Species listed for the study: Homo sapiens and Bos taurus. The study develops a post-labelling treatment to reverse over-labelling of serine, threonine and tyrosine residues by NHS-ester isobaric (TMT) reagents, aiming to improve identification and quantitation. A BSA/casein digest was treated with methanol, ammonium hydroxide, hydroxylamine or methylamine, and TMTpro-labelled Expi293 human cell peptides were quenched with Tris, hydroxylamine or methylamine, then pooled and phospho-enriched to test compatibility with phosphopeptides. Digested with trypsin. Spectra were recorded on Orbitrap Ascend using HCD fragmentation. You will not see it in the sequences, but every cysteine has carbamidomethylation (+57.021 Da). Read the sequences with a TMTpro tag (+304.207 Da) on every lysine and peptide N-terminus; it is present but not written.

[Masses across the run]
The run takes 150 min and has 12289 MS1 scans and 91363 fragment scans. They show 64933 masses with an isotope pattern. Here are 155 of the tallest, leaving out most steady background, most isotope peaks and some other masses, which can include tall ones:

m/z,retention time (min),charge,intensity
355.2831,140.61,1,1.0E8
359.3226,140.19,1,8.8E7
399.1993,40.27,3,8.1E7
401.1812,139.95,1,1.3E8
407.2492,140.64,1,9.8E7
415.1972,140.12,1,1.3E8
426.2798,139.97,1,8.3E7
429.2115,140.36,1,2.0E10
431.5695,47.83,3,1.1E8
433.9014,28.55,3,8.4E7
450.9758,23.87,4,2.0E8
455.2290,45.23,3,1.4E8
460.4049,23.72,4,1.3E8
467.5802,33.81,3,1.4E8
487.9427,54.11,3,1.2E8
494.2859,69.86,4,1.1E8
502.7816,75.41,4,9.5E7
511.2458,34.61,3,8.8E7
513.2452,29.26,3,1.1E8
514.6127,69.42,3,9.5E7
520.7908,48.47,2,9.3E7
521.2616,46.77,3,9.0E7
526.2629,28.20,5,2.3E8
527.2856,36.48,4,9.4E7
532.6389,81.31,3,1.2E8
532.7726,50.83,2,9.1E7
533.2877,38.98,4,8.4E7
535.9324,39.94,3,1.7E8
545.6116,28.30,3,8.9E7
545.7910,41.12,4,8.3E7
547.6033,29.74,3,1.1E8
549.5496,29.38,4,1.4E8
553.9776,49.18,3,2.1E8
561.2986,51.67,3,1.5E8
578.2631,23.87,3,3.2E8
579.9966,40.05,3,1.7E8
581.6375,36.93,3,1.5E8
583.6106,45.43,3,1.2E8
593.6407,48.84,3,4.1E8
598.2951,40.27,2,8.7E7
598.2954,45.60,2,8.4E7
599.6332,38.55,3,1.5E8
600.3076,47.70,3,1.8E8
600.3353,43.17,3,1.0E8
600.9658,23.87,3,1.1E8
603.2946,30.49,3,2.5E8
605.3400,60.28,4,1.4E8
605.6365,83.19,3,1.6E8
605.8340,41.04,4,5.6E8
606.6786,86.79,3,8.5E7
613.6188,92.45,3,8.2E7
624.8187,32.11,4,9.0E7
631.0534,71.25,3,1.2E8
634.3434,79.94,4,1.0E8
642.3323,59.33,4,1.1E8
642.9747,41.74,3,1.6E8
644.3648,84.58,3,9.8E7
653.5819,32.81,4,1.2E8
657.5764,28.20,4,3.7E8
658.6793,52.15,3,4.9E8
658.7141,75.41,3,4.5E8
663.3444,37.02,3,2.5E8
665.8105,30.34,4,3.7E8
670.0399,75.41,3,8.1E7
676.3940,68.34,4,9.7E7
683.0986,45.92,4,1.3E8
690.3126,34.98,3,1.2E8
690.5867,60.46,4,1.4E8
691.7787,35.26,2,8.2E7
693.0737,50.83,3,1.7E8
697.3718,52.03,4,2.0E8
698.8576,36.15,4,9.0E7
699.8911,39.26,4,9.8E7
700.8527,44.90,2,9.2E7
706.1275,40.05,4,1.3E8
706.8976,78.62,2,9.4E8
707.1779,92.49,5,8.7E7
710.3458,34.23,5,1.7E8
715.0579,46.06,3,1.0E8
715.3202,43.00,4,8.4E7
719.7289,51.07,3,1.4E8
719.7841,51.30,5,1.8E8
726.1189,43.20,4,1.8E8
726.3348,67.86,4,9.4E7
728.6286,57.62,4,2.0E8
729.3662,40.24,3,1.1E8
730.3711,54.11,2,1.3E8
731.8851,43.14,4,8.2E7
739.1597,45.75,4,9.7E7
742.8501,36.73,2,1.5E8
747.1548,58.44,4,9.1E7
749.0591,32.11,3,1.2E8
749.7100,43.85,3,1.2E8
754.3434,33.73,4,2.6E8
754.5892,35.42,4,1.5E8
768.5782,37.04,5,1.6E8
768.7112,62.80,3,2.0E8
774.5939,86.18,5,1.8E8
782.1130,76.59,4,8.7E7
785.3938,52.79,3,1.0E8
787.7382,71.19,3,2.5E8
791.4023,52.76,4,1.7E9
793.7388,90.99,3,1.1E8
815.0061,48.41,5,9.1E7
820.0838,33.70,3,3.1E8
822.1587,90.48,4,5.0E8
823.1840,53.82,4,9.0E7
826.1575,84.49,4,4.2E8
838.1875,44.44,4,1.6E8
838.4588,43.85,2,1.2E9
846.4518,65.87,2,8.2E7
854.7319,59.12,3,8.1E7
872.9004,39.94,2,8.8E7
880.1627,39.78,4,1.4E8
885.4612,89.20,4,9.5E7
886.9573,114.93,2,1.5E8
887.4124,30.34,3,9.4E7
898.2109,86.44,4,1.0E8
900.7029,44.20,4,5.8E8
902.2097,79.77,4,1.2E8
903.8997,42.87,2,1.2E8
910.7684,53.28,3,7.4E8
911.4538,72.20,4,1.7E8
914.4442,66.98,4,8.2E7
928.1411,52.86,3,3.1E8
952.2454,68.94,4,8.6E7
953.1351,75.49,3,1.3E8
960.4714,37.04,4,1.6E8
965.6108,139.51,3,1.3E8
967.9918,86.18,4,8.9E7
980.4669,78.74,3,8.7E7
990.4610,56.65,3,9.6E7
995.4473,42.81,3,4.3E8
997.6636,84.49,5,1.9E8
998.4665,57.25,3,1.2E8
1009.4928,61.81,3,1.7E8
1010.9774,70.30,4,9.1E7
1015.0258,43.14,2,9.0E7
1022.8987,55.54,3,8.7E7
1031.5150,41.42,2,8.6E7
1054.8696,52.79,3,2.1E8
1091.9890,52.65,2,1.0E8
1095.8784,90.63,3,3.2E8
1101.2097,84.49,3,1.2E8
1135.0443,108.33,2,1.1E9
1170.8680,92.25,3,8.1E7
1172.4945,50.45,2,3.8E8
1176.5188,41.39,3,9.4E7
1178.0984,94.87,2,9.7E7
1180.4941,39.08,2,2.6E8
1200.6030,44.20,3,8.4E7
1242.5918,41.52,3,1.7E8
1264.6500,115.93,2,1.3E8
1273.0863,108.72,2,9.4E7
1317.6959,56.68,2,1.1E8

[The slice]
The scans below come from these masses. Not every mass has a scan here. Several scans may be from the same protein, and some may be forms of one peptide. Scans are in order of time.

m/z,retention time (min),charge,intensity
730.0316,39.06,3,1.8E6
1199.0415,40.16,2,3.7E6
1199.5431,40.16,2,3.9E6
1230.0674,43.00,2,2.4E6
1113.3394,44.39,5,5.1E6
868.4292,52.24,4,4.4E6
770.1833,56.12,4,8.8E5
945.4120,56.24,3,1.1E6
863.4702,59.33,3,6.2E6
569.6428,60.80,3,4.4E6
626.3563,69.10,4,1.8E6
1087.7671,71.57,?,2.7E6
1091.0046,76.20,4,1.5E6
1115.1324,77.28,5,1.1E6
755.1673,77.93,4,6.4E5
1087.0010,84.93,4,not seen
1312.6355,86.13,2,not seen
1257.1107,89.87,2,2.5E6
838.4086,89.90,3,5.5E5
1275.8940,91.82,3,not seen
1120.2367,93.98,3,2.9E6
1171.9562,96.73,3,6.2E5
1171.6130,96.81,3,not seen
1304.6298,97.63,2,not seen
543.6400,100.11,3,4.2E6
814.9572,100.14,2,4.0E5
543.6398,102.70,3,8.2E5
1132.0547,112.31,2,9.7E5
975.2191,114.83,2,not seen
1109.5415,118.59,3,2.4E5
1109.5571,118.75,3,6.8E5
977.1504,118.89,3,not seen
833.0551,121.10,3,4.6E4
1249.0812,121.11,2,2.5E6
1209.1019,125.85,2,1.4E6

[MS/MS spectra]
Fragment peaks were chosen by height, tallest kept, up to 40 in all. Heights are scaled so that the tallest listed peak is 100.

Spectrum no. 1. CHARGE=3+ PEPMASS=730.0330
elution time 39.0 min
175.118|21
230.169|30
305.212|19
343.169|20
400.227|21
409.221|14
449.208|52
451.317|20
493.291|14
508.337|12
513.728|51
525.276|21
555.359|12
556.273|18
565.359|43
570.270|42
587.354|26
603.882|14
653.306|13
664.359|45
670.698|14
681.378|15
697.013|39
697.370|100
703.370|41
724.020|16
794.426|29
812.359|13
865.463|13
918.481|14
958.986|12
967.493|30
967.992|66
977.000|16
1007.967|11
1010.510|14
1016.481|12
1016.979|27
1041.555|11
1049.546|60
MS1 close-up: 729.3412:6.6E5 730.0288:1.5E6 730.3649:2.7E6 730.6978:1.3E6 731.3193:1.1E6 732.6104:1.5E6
Peak assignments:
697.370  precursor-H3PO4^3+
1049.546  y9
449.208  b5^2+
513.728  b6^2+
565.359  y3
570.270  b7^2+
794.426  y6
587.354  b3-H3PO4
525.276  y9^2+
343.169  b3^2+
451.317  y1
305.212  tag ion
724.020  precursor-H2O^3+
865.463  y7
653.306  b9-H2O^2+
812.359  b13^2+
508.337  y2
1041.555  b7-H3PO4
Potential peptides: {"GRS(ph)PDELPSAGGDGGK": "99%"}
From: Protein diaphanous homolog 1 (DIAPH1, O60610)

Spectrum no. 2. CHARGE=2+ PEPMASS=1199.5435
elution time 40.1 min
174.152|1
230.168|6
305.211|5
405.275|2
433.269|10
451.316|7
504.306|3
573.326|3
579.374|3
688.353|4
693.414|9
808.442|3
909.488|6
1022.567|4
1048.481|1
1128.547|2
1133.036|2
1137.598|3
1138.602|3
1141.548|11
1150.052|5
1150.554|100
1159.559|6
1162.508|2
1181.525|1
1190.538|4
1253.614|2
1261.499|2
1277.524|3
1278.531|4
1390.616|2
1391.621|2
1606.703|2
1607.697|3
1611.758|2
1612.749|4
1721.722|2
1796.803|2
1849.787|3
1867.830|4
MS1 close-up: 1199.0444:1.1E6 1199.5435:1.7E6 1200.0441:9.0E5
Peak assignments:
1150.554  precursor-H3PO4^2+ iso1
433.269  b1
693.414  y3
451.316  y1
909.488  y5
1150.052  precursor-H3PO4^2+
305.211  tag ion
1190.538  precursor-NH3^2+
1278.531  b9-H3PO4 iso1
688.353  b4-H3PO4
1022.567  y6
1612.749  y11 iso1
1607.697  b12-H3PO4 iso1
1277.524  b9-H3PO4
579.374  y2
1138.602  y7 iso1
504.306  b2
808.442  y4
1137.598  y7
573.326  b3-H3PO4
1606.703  b12-H3PO4
1162.508  b8-H3PO4
1391.621  b10-H3PO4 iso1
405.275  a1
1611.758  y11
1390.616  b10-H3PO4
Potential peptides: {"QAS(ph)DTEEDDITDNQK with an M+1 precursor": "98%"}
From: Ubinuclein-2 (UBN2, Q6ZU65)

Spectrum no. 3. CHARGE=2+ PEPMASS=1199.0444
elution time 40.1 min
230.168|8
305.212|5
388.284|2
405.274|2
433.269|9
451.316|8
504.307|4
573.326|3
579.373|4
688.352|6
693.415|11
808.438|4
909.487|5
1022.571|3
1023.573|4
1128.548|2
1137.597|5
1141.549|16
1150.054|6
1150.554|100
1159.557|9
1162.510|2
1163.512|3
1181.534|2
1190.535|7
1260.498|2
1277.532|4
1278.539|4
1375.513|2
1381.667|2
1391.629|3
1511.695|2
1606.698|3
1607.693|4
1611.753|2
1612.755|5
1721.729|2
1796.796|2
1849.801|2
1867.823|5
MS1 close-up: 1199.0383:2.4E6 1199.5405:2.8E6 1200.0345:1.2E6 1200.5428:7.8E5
Peak assignments:
693.415  y3
433.269  b1
451.316  y1
1190.535  precursor-NH3^2+
1150.054  precursor-H3PO4^2+
688.352  b4-H3PO4
305.212  tag ion
909.487  y5
1137.597  y7
1607.693  b12-H3PO4 iso1
579.373  y2
1278.539  b9-H3PO4 iso1
504.307  b2
808.438  y4
1023.573  y6 iso1
1277.532  b9-H3PO4
1606.698  b12-H3PO4
1163.512  b8-H3PO4 iso1
1022.571  y6
573.326  b3-H3PO4
1162.510  b8-H3PO4
1611.753  y11
405.274  a1
1381.667  y9
1375.513  b9
Potential peptides: {"QAS(ph)DTEEDDITDNQK": "98%"}
From: Ubinuclein-2 (UBN2, Q6ZU65)

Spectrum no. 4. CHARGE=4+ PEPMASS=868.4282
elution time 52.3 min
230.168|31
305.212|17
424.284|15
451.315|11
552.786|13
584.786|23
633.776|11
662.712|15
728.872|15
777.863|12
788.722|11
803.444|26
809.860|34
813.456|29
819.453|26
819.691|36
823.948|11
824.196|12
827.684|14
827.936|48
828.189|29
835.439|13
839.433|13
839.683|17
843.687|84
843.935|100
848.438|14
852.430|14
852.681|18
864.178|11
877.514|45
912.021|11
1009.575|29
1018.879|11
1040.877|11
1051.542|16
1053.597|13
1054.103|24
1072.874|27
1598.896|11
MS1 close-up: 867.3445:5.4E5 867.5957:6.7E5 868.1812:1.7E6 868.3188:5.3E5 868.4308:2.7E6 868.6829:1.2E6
Peak assignments: none
Potential peptides: unknown

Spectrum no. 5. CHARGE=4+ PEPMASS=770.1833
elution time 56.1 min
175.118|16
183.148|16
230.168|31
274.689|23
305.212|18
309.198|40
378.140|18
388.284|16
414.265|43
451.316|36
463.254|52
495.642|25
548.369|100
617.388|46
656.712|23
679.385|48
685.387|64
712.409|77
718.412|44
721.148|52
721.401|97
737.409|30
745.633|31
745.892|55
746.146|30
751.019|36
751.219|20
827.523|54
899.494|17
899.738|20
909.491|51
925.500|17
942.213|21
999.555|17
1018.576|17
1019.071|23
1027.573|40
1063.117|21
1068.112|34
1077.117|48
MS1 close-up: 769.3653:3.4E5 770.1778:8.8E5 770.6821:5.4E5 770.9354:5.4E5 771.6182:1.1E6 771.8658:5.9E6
Peak assignments:
548.369  y2
685.387  b11^3+
827.523  y5-H3PO4
463.254  y5^2+
1077.117  b12^2+
617.388  y3-H3PO4
718.412  b12^3+
414.265  y5-H3PO4^2+
1027.573  b11^2+
309.198  y3-H3PO4^2+
451.316  y1
1068.112  b12-H2O^2+
495.642  b5^3+
1019.071  b11-NH3^2+
274.689  y2^2+
305.212  tag ion
378.140  internal-PLS(ph)
925.500  y5
1018.576  b11-H2O^2+
Potential peptides: {"GKEKEPGEQASVPLS(ph)PK": "90%"}
From: Huntingtin (HTT, P42858)

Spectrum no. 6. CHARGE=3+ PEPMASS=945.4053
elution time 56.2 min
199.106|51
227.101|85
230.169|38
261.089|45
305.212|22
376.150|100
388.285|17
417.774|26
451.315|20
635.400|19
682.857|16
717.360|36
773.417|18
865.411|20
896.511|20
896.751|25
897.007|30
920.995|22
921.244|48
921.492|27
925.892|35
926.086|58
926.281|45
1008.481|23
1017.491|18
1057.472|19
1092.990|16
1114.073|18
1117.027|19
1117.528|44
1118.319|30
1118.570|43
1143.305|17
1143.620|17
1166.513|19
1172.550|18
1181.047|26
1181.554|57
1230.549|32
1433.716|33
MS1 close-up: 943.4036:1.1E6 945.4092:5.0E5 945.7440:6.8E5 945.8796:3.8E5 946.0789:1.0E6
Peak assignments:
376.150  y3
1181.554  b18-H3PO4^2+ iso1
261.089  y2-H2O
1117.528  b17-H3PO4^2+ iso1
717.360  b9-H3PO4^2+
1433.716  b9-H3PO4
1181.047  b18-H3PO4^2+
305.212  tag ion
1057.472  b15-NH3^2+
1117.027  b17-H3PO4^2+
682.857  b8^2+
1092.990  b16-NH3^2+
Potential peptides: {"TNFHQRFES(ph)PESQASAEQPEM": "60%"}
From: Vacuolar protein sorting-associated protein 26A (VPS26A, O75436), if the peptide is right

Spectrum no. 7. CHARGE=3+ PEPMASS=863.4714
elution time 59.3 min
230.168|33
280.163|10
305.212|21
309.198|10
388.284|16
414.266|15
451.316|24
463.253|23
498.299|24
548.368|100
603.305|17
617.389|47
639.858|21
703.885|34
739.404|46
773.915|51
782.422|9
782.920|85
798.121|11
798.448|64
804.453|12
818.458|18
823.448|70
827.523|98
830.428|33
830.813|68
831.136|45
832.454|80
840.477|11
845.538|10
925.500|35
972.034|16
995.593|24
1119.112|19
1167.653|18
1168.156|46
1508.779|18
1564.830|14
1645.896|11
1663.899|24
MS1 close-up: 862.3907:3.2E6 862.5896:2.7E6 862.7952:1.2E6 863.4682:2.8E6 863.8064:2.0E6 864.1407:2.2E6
Relative to scan 5, this peptide measures about 489.31 Da lighter. Shared peaks include that scan's y1, y2, y5 and y5^2+. Moved by the same mass, divided by the ion's charge: that scan's b11^2+ to 782.920 (b9^2+ here), b12^2+ to 832.454 (b10^2+ here).
Peak assignments:
548.368  y2
827.523  y5-H3PO4
782.920  b9^2+
832.454  b10^2+
823.448  b10-H2O^2+
830.813  precursor-H3PO4^3+
773.915  b9-H2O^2+
617.389  y3-H3PO4
739.404  b8^2+
925.500  y5
703.885  b7^2+
498.299  b3^2+
1663.899  b10
451.316  y1
995.593  b3
463.253  y5^2+
639.858  b6^2+
305.212  tag ion
972.034  b13-H3PO4^2+
414.266  y5-H3PO4^2+
1564.830  b9
1645.896  b10-H2O
309.198  y3-H3PO4^2+
Potential peptides: {"EKEPGEQASVPLS(ph)PK": "99%"}
From: Huntingtin (HTT, P42858)

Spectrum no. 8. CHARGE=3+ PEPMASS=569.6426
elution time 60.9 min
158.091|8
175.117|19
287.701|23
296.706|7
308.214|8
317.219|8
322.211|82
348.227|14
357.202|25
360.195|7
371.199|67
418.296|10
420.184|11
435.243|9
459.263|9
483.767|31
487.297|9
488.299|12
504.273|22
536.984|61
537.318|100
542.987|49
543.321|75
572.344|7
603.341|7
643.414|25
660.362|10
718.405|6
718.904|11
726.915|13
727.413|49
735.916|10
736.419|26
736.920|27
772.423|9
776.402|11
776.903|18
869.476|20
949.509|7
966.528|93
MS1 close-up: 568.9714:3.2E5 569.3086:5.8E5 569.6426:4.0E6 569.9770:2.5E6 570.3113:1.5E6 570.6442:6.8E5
Peak assignments:
537.318  precursor-H3PO4^3+ iso1
966.528  y9
322.211  b3-H3PO4^2+
371.199  b3^2+
536.984  precursor-H3PO4^3+
483.767  y9^2+
643.414  b3-H3PO4
287.701  b2^2+
869.476  y8
175.117  y1
418.296  b1
435.243  y8^2+
459.263  y4
772.423  y7
158.091  y1-NH3
360.195  y3
572.344  y5
949.509  y9-NH3
Potential peptides: {"LRS(ph)PPEALVQGR": "99%"}
From: LIM domain and actin-binding protein 1 (LIMA1, Q9UHB6)

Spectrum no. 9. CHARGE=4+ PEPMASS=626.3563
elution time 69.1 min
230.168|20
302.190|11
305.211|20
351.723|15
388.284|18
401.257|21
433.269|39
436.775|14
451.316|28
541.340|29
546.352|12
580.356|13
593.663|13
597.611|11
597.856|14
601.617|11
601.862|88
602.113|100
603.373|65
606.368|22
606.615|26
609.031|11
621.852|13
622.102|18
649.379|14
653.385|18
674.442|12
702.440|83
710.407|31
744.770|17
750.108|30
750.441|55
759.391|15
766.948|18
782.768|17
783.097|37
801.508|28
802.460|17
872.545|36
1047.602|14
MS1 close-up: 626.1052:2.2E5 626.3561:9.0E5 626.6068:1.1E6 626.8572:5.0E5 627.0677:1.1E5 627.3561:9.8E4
Peak assignments:
602.113  precursor-H3PO4^4+ iso1
601.862  precursor-H3PO4^4+
702.440  b4
603.373  b3
433.269  b1
872.545  b6
710.407  y7-H3PO4^2+
541.340  y4-H3PO4^2+
801.508  b5
451.316  y1
305.211  tag ion
622.102  precursor-NH3^4+
766.948  y8-H3PO4^2+
802.460  y9-H3PO4^2+
759.391  y7^2+
649.379  y3-H3PO4
580.356  y2
621.852  precursor-H2O^4+
546.352  b2
674.442  a4
Potential peptides: {"QLGVVALNSHKS(ph)EK": "98%"}
From: Ubinuclein-2 (UBN2, Q6ZU65)

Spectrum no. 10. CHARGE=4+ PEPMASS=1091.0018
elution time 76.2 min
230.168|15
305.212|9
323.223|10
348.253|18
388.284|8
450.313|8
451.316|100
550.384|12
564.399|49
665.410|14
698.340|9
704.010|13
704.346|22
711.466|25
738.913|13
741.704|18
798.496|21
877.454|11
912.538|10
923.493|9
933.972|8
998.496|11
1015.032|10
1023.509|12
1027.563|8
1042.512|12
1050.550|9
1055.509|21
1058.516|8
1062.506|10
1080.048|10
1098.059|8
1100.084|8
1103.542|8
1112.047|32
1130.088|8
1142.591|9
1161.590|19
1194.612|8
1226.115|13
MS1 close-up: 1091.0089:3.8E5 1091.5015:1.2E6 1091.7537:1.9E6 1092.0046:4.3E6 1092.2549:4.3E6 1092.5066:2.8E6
Peak assignments:
451.316  y1
564.399  y2
1112.047  b14^2+
711.466  y3
704.346  b13^3+ iso1
798.496  y4
1055.509  b13^2+
1161.590  b15^2+
741.704  b14^3+
704.010  b13^3+
738.913  b8^2+
1226.115  b16^2+
998.496  b12^2+
912.538  y5
1142.591  y7
305.212  tag ion
933.972  b11^2+
1103.542  b14-NH3^2+
1027.563  y6
Potential peptides: {"SKEGHSLEM(ox)ENENLVENGADS(ph)DEDDNSFLK": "90%"}
From: LIM domain and actin-binding protein 1 (LIMA1, Q9UHB6)

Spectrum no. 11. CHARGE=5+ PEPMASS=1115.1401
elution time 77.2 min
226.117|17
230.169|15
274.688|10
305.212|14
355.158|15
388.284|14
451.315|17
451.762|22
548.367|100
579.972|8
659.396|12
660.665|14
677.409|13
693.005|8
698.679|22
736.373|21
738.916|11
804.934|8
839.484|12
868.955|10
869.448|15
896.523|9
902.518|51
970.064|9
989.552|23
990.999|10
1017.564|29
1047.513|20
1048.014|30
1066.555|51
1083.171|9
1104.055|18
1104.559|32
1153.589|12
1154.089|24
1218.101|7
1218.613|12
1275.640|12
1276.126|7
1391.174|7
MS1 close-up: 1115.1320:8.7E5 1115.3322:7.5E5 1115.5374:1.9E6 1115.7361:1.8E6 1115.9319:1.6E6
Peak assignments:
548.367  y2
902.518  y5
1104.559  b14^2+ iso1
1048.014  b13^2+ iso1
1154.089  b15^2+ iso1
989.552  y6
698.679  b13^3+
451.762  y5^2+
736.373  b14^3+
1047.513  b13^2+
1104.055  b14^2+
451.315  y1
226.117  internal-PQ
355.158  internal-PQE
305.212  tag ion
660.665  b12^3+
677.409  y3
659.396  y3-H2O
1218.613  b16^2+ iso1
1153.589  b15^2+
839.484  y9^2+
738.916  b8^2+
274.688  y2^2+
868.955  b10^2+
1218.101  b16^2+
Potential peptides: {"SKEGHSLEMENENLVENGADS(ph)DEDDNSFLKQQSPQEPK": "45%", "SKEGHSLEMENENLVENGADSDEDDNS(ph)FLKQQSPQEPK": "40%"}
From: LIM domain and actin-binding protein 1 (LIMA1, Q9UHB6)

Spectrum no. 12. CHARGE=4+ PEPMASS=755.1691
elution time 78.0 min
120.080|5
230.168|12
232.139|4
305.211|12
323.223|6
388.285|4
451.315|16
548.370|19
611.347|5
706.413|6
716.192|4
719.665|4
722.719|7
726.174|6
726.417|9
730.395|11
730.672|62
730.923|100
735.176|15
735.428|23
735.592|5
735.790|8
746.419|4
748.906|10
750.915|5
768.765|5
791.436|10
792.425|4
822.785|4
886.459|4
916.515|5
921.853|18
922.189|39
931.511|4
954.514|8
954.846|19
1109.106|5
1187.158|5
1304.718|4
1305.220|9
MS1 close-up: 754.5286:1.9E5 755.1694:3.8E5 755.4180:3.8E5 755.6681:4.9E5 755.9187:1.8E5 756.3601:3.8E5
Peak assignments:
730.923  precursor-H3PO4^4+ iso1
730.672  precursor-H3PO4^4+
548.370  y2
451.315  y1
305.211  tag ion
748.906  b11^2+
1305.220  y18-H2O^2+ iso1
750.915  precursor-NH3^4+
120.080  imm. F
611.347  b9^2+
1304.718  y18-H2O^2+
792.425  b12^2+
886.459  b14^2+
Potential peptides: {"SRPFTVAASFQSTSVKS(ph)PK": "80%", "SRPFTVAASFQSTS(ph)VKSPK": "5%"}
From: LIM domain and actin-binding protein 1 (LIMA1, Q9UHB6)

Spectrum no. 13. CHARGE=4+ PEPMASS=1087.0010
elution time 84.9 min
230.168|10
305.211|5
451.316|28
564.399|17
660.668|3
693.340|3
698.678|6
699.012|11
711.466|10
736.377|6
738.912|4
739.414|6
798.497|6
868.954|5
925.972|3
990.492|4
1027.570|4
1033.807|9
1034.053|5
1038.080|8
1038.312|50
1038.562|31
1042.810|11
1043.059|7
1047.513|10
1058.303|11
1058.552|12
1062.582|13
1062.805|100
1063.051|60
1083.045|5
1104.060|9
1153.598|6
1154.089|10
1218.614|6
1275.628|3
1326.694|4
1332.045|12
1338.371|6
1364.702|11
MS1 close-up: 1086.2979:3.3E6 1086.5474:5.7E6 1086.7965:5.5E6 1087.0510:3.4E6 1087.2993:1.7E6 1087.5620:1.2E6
Against scan 10, the neutral mass is about 16.00 Da lighter. Shared peaks include scan 10's b8^2+, y1, y2, y3, y4 and y6. Moved by the same mass, divided by the ion's charge: that scan's b11^2+ to 925.972, b12^2+ to 990.492, b13^2+ to 1047.513, b13^3+ to 698.678, b14^2+ to 1104.060.
Peak assignments:
451.316  y1
564.399  y2
699.012  b13^3+ iso1
1047.513  b13^2+
711.466  y3
1104.060  b14^2+
798.497  y4
1153.598  b15^2+
698.678  b13^3+
739.414  b8^2+ iso1
736.377  b14^3+
305.211  tag ion
868.954  b10^2+
738.912  b8^2+
1027.570  y6
990.492  b12^2+
925.972  b11^2+
660.668  b12^3+
Potential peptides: {"SKEGHSLEMENENLVENGADS(ph)DEDDNSFLK": "90%"}
From: LIM domain and actin-binding protein 1 (LIMA1, Q9UHB6)

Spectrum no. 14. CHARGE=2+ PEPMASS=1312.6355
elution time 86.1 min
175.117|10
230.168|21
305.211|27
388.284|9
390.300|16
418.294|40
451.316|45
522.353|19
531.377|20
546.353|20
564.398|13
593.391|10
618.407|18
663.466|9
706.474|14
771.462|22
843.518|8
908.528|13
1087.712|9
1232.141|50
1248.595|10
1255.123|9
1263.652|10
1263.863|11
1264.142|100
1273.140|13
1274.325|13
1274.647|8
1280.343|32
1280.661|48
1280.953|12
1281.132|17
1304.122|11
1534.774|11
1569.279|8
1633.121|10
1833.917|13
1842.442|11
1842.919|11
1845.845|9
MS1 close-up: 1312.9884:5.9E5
Peak assignments:
451.316  y1
418.294  b1
305.211  tag ion
531.377  b2
522.353  y2
618.407  b3
390.300  a1
706.474  y4
908.528  y6
1304.122  precursor-NH3^2+
593.391  y3
843.518  b5
Potential peptides: {"LLSPQM(ox)S(ph)GEEEDSDLAAK": "85%", "LLSPQM(ox)SGEEEDS(ph)DLAAK": "15%"}
From: Huntingtin (HTT, P42858)

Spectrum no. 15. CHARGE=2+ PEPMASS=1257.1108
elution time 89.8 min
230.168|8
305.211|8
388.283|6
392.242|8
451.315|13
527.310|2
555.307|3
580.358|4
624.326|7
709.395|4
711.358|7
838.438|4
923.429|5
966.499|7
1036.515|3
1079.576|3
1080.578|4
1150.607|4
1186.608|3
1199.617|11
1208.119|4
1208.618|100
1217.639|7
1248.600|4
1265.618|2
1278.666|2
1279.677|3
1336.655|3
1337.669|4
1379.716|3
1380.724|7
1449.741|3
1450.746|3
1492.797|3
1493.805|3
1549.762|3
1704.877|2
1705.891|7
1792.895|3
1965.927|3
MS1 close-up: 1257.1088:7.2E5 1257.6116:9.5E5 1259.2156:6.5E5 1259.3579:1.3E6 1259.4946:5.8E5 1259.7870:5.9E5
Peak assignments:
451.315  y1
305.211  tag ion
392.242  b1
711.358  b4-H3PO4
624.326  b3-H3PO4
966.499  y5
923.429  b6-H3PO4
1080.578  y6 iso1
838.438  y4
580.358  y2
1337.669  b10-H3PO4 iso1
1248.600  precursor-NH3^2+
1150.607  y7
1208.119  precursor-H3PO4^2+
709.395  y3
1450.746  b11-H3PO4 iso1
1079.576  y6
1379.716  y9
1493.805  y10 iso1
1449.741  b11-H3PO4
1336.655  b10-H3PO4
555.307  b2
1279.677  y8 iso1
1036.515  b7-H3PO4
1492.797  y10
1265.618  b9-H3PO4
1278.666  y8
1704.877  y12
527.310  a2
Potential peptides: {"SYS(ph)SPDITQAIQEEEK": "50%", "SYSS(ph)PDITQAIQEEEK": "50%"}
From: Ubiquitin carboxyl-terminal hydrolase 8 (USP8, P40818)

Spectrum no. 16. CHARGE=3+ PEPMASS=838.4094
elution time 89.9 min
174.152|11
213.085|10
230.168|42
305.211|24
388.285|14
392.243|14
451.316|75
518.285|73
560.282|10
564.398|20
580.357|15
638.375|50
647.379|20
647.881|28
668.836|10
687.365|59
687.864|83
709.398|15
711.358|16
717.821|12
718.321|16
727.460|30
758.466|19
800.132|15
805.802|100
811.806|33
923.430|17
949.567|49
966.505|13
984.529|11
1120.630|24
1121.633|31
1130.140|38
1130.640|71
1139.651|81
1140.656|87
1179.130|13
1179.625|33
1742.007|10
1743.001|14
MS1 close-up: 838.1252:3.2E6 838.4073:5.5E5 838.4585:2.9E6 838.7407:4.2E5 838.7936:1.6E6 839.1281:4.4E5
Peak assignments:
451.316  y1
305.211  tag ion
923.430  b6-H3PO4
711.358  b4-H3PO4
580.357  y2
709.398  y3
392.243  b1
966.505  y5
Potential peptides: {"SYSS(ph)PDITQAIQEEEK": "65%", "SYS(ph)SPDITQAIQEEEK": "20%"}
From: Ubiquitin carboxyl-terminal hydrolase 8 (USP8, P40818)

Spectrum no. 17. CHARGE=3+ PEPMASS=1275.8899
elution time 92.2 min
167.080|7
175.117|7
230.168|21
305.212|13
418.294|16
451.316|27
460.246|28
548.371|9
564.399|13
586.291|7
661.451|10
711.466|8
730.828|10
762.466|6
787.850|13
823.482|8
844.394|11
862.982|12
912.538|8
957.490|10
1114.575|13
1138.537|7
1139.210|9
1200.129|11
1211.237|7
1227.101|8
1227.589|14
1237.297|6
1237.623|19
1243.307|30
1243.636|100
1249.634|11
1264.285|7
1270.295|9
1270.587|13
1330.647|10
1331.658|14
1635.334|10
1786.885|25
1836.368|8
Compared with scan 13, the neutral mass is about 519.33 Da lighter. Recurring here: scan 13's y1, y2 and y3. Moved by the same mass, divided by the ion's charge: scan 13's b12^2+ to 730.828 (b10^2+ here), b13^2+ to 787.850 (b11^2+ here), b14^2+ to 844.394 (b12^2+ here).
Peak assignments:
451.316  y1
305.212  tag ion
564.399  y2
787.850  b11^2+
844.394  b12^2+
730.828  b10^2+
957.490  b6
912.538  y5
711.466  y3
Potential peptides: {"EGHSLEMENENLVENGADS(ph)DEDDNSFLK": "85%"}
From: LIM domain and actin-binding protein 1 (LIMA1, Q9UHB6)

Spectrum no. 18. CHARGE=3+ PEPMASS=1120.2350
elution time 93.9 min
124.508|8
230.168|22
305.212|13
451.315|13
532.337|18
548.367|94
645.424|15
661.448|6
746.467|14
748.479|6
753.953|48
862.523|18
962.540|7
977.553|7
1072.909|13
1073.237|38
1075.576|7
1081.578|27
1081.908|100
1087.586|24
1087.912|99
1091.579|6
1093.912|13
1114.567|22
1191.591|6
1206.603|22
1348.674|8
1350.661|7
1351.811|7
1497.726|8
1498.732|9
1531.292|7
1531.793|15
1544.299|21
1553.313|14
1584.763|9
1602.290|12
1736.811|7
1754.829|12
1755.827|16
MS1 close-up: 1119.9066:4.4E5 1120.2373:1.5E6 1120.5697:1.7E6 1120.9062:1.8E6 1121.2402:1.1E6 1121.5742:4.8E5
Peak assignments:
548.367  y2
753.953  y8^2+
1087.586  precursor-H3PO4^3+
1206.603  b9
1114.567  precursor-NH3^3+
532.337  b3
862.523  y5
1755.827  b15-H3PO4 iso1
645.424  b4
746.467  b5
305.212  tag ion
451.315  y1
1754.829  b15-H3PO4
1584.763  b13
1498.732  b12 iso1
1497.726  b12
962.540  b7
1350.661  b11
977.553  y6
661.448  y3
1191.591  b17^2+
1091.579  b8
748.479  y4
Potential peptides: {"GGLLTSEEDSGFSTS(ph)PKDNSLPK": "85%", "GGLLTSEEDSGFST(ph)SPKDNSLPK": "5%", "GGLLTSEEDSGFS(ph)TSPKDNSLPK": "5%"}
From: Zinc finger protein 148 (ZNF148, Q9UQR1)

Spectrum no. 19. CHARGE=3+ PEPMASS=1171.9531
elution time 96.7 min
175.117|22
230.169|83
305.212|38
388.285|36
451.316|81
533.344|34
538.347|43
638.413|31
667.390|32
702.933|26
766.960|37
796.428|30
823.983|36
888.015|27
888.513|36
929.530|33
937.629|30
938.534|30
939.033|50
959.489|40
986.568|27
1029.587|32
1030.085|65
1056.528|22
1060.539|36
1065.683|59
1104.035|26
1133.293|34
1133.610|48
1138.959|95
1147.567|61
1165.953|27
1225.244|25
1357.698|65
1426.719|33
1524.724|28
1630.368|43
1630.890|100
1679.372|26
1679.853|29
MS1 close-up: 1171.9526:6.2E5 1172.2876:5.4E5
Peak assignments:
1138.959  precursor-H3PO4^3+
451.316  y1
1357.698  y9
1030.085  b13-H3PO4^2+ iso1
1147.567  y7
1065.683  b4
939.033  b11^2+ iso1
538.347  y2
959.489  y5
305.212  tag ion
766.960  b8^2+
1060.539  y6
888.513  b10^2+ iso1
823.983  b9^2+
533.344  b4^2+
929.530  b11-H2O^2+
1426.719  y10-H3PO4
1029.587  b13-H3PO4^2+
667.390  y3
638.413  b6^2+
937.629  b3
796.428  y4
938.534  b11^2+
986.568  b12-NH3^2+
888.015  b10^2+
1165.953  precursor-NH3^3+
702.933  b7^2+
Potential peptides: {"SLKQPLEQNQTIS(ph)PLSTYEESK with an M+1 precursor": "95%"}
From: Zinc finger protein 148 (ZNF148, Q9UQR1)

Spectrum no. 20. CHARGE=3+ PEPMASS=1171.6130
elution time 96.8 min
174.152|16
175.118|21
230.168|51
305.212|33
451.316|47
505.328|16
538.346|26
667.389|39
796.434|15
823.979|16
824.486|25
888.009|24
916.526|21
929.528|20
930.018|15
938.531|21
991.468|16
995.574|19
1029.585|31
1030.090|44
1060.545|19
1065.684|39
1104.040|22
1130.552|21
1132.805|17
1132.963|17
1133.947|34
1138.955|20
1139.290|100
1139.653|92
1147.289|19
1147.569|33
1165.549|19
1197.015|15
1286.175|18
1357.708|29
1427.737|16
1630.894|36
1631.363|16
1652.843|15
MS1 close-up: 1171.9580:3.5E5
Peak assignments:
451.316  y1
1030.090  b13-H3PO4^2+ iso1
667.389  y3
1065.684  b4
1147.569  y7
305.212  tag ion
1029.585  b13-H3PO4^2+
1357.708  y9
538.346  y2
824.486  b9^2+ iso1
888.009  b10^2+
938.531  b11^2+
1130.552  y7-NH3
1138.955  precursor-H3PO4^3+
929.528  b11-H2O^2+
1060.545  y6
505.328  b2
823.979  b9^2+
796.434  y4
930.018  b11-NH3^2+
Potential peptides: {"SLKQPLEQNQTIS(ph)PLSTYEESK": "90%", "SLKQPLEQNQT(ph)ISPLSTYEESK": "10%"}
From: Zinc finger protein 148 (ZNF148, Q9UQR1)

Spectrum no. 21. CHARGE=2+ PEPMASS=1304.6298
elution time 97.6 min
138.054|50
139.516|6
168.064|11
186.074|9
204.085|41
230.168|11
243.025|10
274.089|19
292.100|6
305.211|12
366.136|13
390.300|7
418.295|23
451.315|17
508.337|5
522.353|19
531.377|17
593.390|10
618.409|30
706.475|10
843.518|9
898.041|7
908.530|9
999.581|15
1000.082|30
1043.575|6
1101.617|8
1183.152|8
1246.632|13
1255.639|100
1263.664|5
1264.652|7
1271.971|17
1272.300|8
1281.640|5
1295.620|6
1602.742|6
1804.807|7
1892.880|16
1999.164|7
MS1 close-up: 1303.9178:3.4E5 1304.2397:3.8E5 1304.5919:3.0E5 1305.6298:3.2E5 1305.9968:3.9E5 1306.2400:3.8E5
Relative to scan 14, this peptide measures about 16.01 Da lighter. The peaks in common include scan 14's b2, b3, b5, y1, y2, y3, y4 and y6.
Peak assignments:
1255.639  precursor-H3PO4^2+
618.409  b3
418.295  b1
522.353  y2
451.315  y1
531.377  b2
1892.880  y15-H3PO4
305.211  tag ion
706.475  y4
593.390  y3
908.530  y6
843.518  b5
390.300  a1
1804.807  b14-H3PO4
1295.620  precursor-H2O^2+
1043.575  b7-H3PO4
1602.742  b12-H3PO4
1281.640  y9
Potential peptides: {"LLSPQMS(ph)GEEEDSDLAAK": "99%"}
From: Huntingtin (HTT, P42858)

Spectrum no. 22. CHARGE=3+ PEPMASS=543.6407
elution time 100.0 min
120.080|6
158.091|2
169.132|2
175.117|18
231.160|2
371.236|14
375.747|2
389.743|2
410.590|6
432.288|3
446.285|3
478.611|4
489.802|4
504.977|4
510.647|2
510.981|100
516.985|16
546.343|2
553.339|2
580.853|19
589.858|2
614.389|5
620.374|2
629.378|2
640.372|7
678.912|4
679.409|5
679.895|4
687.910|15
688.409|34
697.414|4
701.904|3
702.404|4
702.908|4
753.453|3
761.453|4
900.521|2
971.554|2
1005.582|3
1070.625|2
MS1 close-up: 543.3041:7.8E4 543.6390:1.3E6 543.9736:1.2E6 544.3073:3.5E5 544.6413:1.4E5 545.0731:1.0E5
Peak assignments:
510.981  precursor-H3PO4^3+
580.853  b8-H3PO4^2+
175.117  y1
371.236  y3
640.372  y6-H3PO4
120.080  imm. F
614.389  b3-NH3
679.409  b10-H3PO4^2+ iso1
489.802  b6^2+
678.912  b10-H3PO4^2+
761.453  b4-NH3
753.453  y7-H3PO4
446.285  b5^2+
1070.625  y10-H3PO4
158.091  y1-NH3
231.160  b1^2+
553.339  y5-H3PO4
971.554  y9-H3PO4
546.343  b7^2+
900.521  y8-H3PO4
629.378  b9-H3PO4^2+
389.743  b4^2+
Potential peptides: {"RVAFISLS(ph)PVR": "99%"}
From: Ubinuclein-2 (UBN2, Q6ZU65)

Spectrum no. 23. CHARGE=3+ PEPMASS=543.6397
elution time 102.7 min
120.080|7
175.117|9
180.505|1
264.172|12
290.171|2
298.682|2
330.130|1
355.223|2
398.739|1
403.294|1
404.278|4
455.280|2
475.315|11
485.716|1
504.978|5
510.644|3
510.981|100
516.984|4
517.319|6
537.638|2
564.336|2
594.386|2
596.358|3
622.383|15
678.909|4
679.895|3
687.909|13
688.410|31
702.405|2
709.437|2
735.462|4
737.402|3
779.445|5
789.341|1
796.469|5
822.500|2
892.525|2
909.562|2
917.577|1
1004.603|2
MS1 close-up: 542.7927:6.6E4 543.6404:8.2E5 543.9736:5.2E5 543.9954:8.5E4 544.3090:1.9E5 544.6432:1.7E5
Peak assignments:
510.981  precursor-H3PO4^3+
622.383  b3
264.172  y4^2+
475.315  b2
175.117  y1
120.080  imm. F
796.469  y7-H3PO4
735.462  b4
678.909  b10-H3PO4^2+
404.278  b1
596.358  y5-H3PO4
298.682  y5-H3PO4^2+
564.336  y10-H3PO4^2+
594.386  a3
355.223  y6-H3PO4^2+
822.500  b5
909.562  y8-H3PO4
1004.603  b7-H3PO4
455.280  y8-H3PO4^2+
709.437  y6-H3PO4
537.638  precursor-H2O^3+
398.739  y7-H3PO4^2+
917.577  b6-H2O
Potential peptides: {"VAFISLS(ph)PVRR": "99%"}
From: Ubinuclein-2 (UBN2, Q6ZU65)

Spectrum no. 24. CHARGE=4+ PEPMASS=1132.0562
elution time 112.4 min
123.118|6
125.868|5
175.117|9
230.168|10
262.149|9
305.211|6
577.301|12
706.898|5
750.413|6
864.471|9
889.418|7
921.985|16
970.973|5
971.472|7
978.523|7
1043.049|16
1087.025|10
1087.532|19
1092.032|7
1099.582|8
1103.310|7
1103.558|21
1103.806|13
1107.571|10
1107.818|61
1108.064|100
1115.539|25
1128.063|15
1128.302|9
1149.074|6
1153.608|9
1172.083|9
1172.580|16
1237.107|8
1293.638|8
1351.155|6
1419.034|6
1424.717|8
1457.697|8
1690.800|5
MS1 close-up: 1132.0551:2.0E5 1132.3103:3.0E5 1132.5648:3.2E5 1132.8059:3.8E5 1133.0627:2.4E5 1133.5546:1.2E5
Peak assignments:
1115.539  y18^2+
1087.532  y17^2+ iso1
921.985  b11-H3PO4^2+
1043.049  b13-H3PO4^2+
1172.580  y19^2+ iso1
577.301  y7^2+
1107.571  precursor-H3PO4^4+
1087.025  y17^2+
1153.608  y7
1172.083  y19^2+
262.149  y2
864.471  b10-H3PO4^2+
175.117  y1
1099.582  b14-H3PO4^2+
1092.032  b13^2+
978.523  b12-H3PO4^2+
971.472  b11^2+ iso1
889.418  y13^2+
750.413  b8-H3PO4^2+
305.211  tag ion
970.973  b11^2+
706.898  b7-H3PO4^2+
1690.800  y12
Potential peptides: {"KIS(ph)ENSYSLDDLEIGPGQLSSSTFDSEKNESR": "50%", "KISENS(ph)YSLDDLEIGPGQLSSSTFDSEKNESR": "35%", "KISENSYS(ph)LDDLEIGPGQLSSSTFDSEKNESR": "5%"}
From: LIM domain and actin-binding protein 1 (LIMA1, Q9UHB6)

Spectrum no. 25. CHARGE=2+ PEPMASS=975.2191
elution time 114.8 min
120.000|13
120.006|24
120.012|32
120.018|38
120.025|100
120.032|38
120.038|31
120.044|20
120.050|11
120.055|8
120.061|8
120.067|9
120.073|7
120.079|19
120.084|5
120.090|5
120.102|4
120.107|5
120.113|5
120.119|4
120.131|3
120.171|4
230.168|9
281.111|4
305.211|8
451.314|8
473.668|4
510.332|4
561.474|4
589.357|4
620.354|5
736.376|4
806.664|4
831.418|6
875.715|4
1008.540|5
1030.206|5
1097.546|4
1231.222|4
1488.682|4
Peak assignments: none
Potential peptides: unidentified

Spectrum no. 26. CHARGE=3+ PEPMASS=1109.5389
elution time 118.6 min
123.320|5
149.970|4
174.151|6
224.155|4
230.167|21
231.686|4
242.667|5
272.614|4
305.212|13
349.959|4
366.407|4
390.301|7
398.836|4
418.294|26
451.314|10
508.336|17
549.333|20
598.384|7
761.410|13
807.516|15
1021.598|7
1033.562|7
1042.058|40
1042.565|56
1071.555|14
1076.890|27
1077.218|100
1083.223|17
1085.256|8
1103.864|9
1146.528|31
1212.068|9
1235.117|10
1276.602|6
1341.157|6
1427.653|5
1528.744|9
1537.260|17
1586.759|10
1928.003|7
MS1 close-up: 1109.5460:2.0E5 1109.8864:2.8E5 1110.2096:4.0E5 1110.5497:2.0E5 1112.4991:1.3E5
Peak assignments:
1077.218  precursor-H3PO4^3+ iso1
1042.565  y17^2+ iso1
1042.058  y17^2+
1146.528  b8-H3PO4
1076.890  precursor-H3PO4^3+
418.294  b1
549.333  b2
508.336  y2
807.516  y5
305.212  tag ion
761.410  b4
451.314  y1
1103.864  precursor-NH3^3+
390.301  a1
Potential peptides: {"IMPDSNDS(ph)PPAEREPGEVVDSLVGK": "80%", "IMPDS(ph)NDSPPAEREPGEVVDSLVGK": "10%"}
From: Spindlin-1 (SPIN1, Q9Y657)

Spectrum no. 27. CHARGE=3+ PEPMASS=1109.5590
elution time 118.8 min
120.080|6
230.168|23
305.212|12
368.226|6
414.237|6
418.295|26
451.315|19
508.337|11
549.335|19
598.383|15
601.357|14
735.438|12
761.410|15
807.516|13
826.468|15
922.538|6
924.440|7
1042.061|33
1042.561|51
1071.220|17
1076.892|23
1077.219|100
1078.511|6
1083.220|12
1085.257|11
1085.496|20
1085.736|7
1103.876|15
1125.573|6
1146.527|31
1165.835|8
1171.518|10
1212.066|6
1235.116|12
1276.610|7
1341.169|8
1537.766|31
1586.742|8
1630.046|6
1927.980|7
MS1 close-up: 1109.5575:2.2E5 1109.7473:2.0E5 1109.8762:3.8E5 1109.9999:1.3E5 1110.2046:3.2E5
Peak assignments:
1042.561  y17^2+ iso1
1042.061  y17^2+
1146.527  b8-H3PO4
418.295  b1
1076.892  precursor-H3PO4^3+
549.335  b2
451.315  y1
761.410  b4
1103.876  precursor-NH3^3+
807.516  y5
305.212  tag ion
508.337  y2
922.538  y6
1125.573  y18^2+
Potential peptides: {"IMPDSNDS(ph)PPAEREPGEVVDSLVGK": "85%"}
From: Spindlin-1 (SPIN1, Q9Y657)

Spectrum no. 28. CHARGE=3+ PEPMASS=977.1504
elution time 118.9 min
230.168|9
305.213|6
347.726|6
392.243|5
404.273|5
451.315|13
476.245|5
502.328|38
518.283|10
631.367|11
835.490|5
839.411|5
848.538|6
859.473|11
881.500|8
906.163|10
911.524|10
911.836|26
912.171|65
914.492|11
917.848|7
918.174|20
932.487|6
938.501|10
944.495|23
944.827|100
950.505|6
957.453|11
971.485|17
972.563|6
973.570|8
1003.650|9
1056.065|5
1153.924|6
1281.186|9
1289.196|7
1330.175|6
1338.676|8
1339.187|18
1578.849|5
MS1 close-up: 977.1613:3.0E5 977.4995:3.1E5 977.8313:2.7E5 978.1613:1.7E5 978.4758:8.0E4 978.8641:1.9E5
Peak assignments:
502.328  y6^2+
944.495  precursor-H3PO4^3+
971.485  precursor-NH3^3+
451.315  y1
957.453  b6
631.367  b4-H3PO4
859.473  b6-H3PO4
518.283  b3-H3PO4
1003.650  y6
305.213  tag ion
347.726  y3^2+
972.563  b7-H3PO4
392.243  b1
404.273  y4^2+
Potential peptides: {"SGS(ph)IVELIAGGGSSCS(ph)PVLSRK": "60%", "SGS(ph)IVELIAGGGS(ph)SCSPVLSRK": "10%", "SGS(ph)IVELIAGGGSS(ph)CSPVLSRK": "10%"}
From: Huntingtin (HTT, P42858)

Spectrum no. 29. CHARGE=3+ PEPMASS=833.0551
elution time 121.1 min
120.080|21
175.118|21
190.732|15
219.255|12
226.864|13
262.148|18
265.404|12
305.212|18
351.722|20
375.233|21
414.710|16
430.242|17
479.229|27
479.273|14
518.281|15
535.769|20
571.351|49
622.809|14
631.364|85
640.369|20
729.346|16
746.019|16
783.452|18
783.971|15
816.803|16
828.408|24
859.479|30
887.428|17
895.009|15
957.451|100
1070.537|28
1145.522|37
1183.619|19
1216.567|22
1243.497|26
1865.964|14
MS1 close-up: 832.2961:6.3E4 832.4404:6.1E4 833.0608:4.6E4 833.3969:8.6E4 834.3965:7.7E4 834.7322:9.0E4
Peak assignments:
957.451  b6
631.364  b4-H3PO4
571.351  y5
1145.522  y12-H3PO4
859.479  b6-H3PO4
1070.537  b7
1243.497  y12
828.408  b5
1216.567  y13-H3PO4
175.118  y1
375.233  y3
640.369  y6-H3PO4
1183.619  b8
262.148  y2
305.212  tag ion
887.428  y8-H3PO4
729.346  b4
518.281  b3-H3PO4
Potential peptides: {"SGS(ph)IVELIAGGGSSCS(ph)PVLSR": "55%", "S(ph)GSIVELIAGGGSSCS(ph)PVLSR": "40%"}
From: Huntingtin (HTT, P42858)

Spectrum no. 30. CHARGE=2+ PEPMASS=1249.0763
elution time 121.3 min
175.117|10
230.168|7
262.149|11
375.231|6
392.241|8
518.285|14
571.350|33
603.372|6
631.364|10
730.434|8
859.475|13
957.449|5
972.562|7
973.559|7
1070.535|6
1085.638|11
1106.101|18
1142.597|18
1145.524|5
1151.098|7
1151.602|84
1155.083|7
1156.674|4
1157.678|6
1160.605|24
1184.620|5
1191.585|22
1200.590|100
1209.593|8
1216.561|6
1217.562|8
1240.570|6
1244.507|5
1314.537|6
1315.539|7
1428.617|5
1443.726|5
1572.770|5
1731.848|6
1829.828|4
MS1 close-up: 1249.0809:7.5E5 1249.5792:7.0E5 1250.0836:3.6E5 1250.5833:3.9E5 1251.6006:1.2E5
Peak assignments:
571.350  y5
518.285  b3-H3PO4
859.475  b6-H3PO4
1085.638  b8-H3PO4
262.149  y2
175.117  y1
631.364  b4-H3PO4
730.434  b5-H3PO4
1217.562  y13-H3PO4 iso1
392.241  b1
1315.539  y13 iso1
973.559  b7-H3PO4 iso1
972.562  b7-H3PO4
1216.561  y13-H3PO4
1240.570  precursor-NH3^2+
1070.535  b7
1314.537  y13
375.231  y3
1145.524  y12-H3PO4
957.449  b6
1156.674  b9-H3PO4
Potential peptides: {"SGS(ph)IVELIAGGGSSCS(ph)PVLSR": "70%", "SGS(ph)IVELIAGGGSS(ph)CSPVLSR": "10%", "SGS(ph)IVELIAGGGS(ph)SCSPVLSR": "10%"}
From: Huntingtin (HTT, P42858)

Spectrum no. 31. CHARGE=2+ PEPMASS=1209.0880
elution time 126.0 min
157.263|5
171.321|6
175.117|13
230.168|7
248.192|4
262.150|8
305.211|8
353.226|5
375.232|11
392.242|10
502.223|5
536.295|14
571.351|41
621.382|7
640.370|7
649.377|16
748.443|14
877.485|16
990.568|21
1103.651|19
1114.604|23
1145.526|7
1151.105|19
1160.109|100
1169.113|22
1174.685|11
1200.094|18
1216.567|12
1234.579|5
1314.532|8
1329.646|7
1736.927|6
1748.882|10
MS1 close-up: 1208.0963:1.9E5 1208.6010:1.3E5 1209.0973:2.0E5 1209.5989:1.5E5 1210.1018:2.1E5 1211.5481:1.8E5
Peak assignments:
1160.109  precursor-H3PO4^2+
571.351  y5
990.568  b7
1103.651  b8
1200.094  precursor-H2O^2+
649.377  b4
877.485  b6
536.295  b3
748.443  b5
175.117  y1
1216.567  y13-H3PO4
1174.685  b9
375.232  y3
392.242  b1
262.150  y2
1314.532  y13
305.211  tag ion
640.370  y6-H3PO4
1145.526  y12-H3PO4
1329.646  y14-H3PO4
621.382  a4
Potential peptides: {"SGSIVELIAGGGSSCS(ph)PVLSR": "98%"}
From: Huntingtin (HTT, P42858)

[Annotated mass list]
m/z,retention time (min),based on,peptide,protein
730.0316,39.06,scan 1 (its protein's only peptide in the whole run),GRS(ph)PDELPSAGGDGGK,DIAPH1 (rests on one peptide)
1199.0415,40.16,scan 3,QAS(ph)DTEEDDITDNQK,UBN2
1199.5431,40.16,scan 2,QAS(ph)DTEEDDITDNQK with an M+1 precursor,UBN2
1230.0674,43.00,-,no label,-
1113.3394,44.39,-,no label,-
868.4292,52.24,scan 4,no label,-
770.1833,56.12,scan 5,GKEKEPGEQASVPLS(ph)PK,HTT
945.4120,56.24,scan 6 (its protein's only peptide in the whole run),TNFHQRFES(ph)PESQASAEQPEM (uncertain),"VPS26A, if the peptide is right (rests on one peptide)"
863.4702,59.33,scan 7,EKEPGEQASVPLS(ph)PK,HTT
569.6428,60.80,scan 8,LRS(ph)PPEALVQGR,LIMA1
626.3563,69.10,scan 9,QLGVVALNSHKS(ph)EK,UBN2
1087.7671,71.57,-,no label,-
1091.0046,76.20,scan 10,SKEGHSLEM(ox)ENENLVENGADS(ph)DEDDNSFLK,LIMA1
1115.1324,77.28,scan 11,SKEGHSLEMENENLVENGADS(ph)DEDDNSFLKQQSPQEPK (site uncertain),LIMA1
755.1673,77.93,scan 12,SRPFTVAASFQSTSVKS(ph)PK (site uncertain),LIMA1
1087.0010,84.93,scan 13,SKEGHSLEMENENLVENGADS(ph)DEDDNSFLK,LIMA1
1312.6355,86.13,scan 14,LLSPQM(ox)S(ph)GEEEDSDLAAK (site uncertain),HTT
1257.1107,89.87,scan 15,SYS(ph)SPDITQAIQEEEK (site uncertain),USP8
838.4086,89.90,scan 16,SYSS(ph)PDITQAIQEEEK (site uncertain),USP8
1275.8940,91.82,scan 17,EGHSLEMENENLVENGADS(ph)DEDDNSFLK,LIMA1
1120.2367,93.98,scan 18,GGLLTSEEDSGFSTS(ph)PKDNSLPK (site uncertain),ZNF148
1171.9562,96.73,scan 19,SLKQPLEQNQTIS(ph)PLSTYEESK with an M+1 precursor,ZNF148
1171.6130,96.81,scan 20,SLKQPLEQNQTIS(ph)PLSTYEESK (site uncertain),ZNF148
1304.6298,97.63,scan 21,LLSPQMS(ph)GEEEDSDLAAK,HTT
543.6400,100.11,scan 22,RVAFISLS(ph)PVR,UBN2
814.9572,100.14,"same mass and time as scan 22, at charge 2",RVAFISLS(ph)PVR,UBN2
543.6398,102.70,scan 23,VAFISLS(ph)PVRR,UBN2
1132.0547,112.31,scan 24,KIS(ph)ENSYSLDDLEIGPGQLSSSTFDSEKNESR (site uncertain),LIMA1
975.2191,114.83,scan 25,no label,-
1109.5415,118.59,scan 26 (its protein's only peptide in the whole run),IMPDSNDS(ph)PPAEREPGEVVDSLVGK (site uncertain),SPIN1 (rests on one peptide)
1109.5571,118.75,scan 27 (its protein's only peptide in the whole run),IMPDSNDS(ph)PPAEREPGEVVDSLVGK,SPIN1 (rests on one peptide)
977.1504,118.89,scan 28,SGS(ph)IVELIAGGGSSCS(ph)PVLSRK (site uncertain),HTT
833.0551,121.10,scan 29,SGS(ph)IVELIAGGGSSCS(ph)PVLSR (site uncertain),HTT
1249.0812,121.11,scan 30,SGS(ph)IVELIAGGGSSCS(ph)PVLSR (site uncertain),HTT
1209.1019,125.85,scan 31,SGSIVELIAGGGSSCS(ph)PVLSR,HTT

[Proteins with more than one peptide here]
- Scans 2, 3, 9, 22 and 23: 4 peptides of Ubinuclein-2 (UBN2, Q6ZU65). These scans cover residues 6-17, 248-262 and 300-313 of its 1347 residues.
- Scans 5, 7, 14, 21, 28, 29, 30 and 31: 5 peptides of Huntingtin (HTT, P42858). These scans cover residues 417-438, 1185-1201 and 1868-1885 of its 3142 residues.
- Scans 8, 10, 11, 12, 13, 17 and 24: 6 peptides of LIM domain and actin-binding protein 1 (LIMA1, Q9UHB6). These scans cover residues 130-141, 223-254, 588-606 and 666-703 of its 759 residues.
- Scans 18, 19 and 20: 2 peptides of Zinc finger protein 148 (ZNF148, Q9UQR1). These scans cover residues 292-314 and 400-421 of its 794 residues.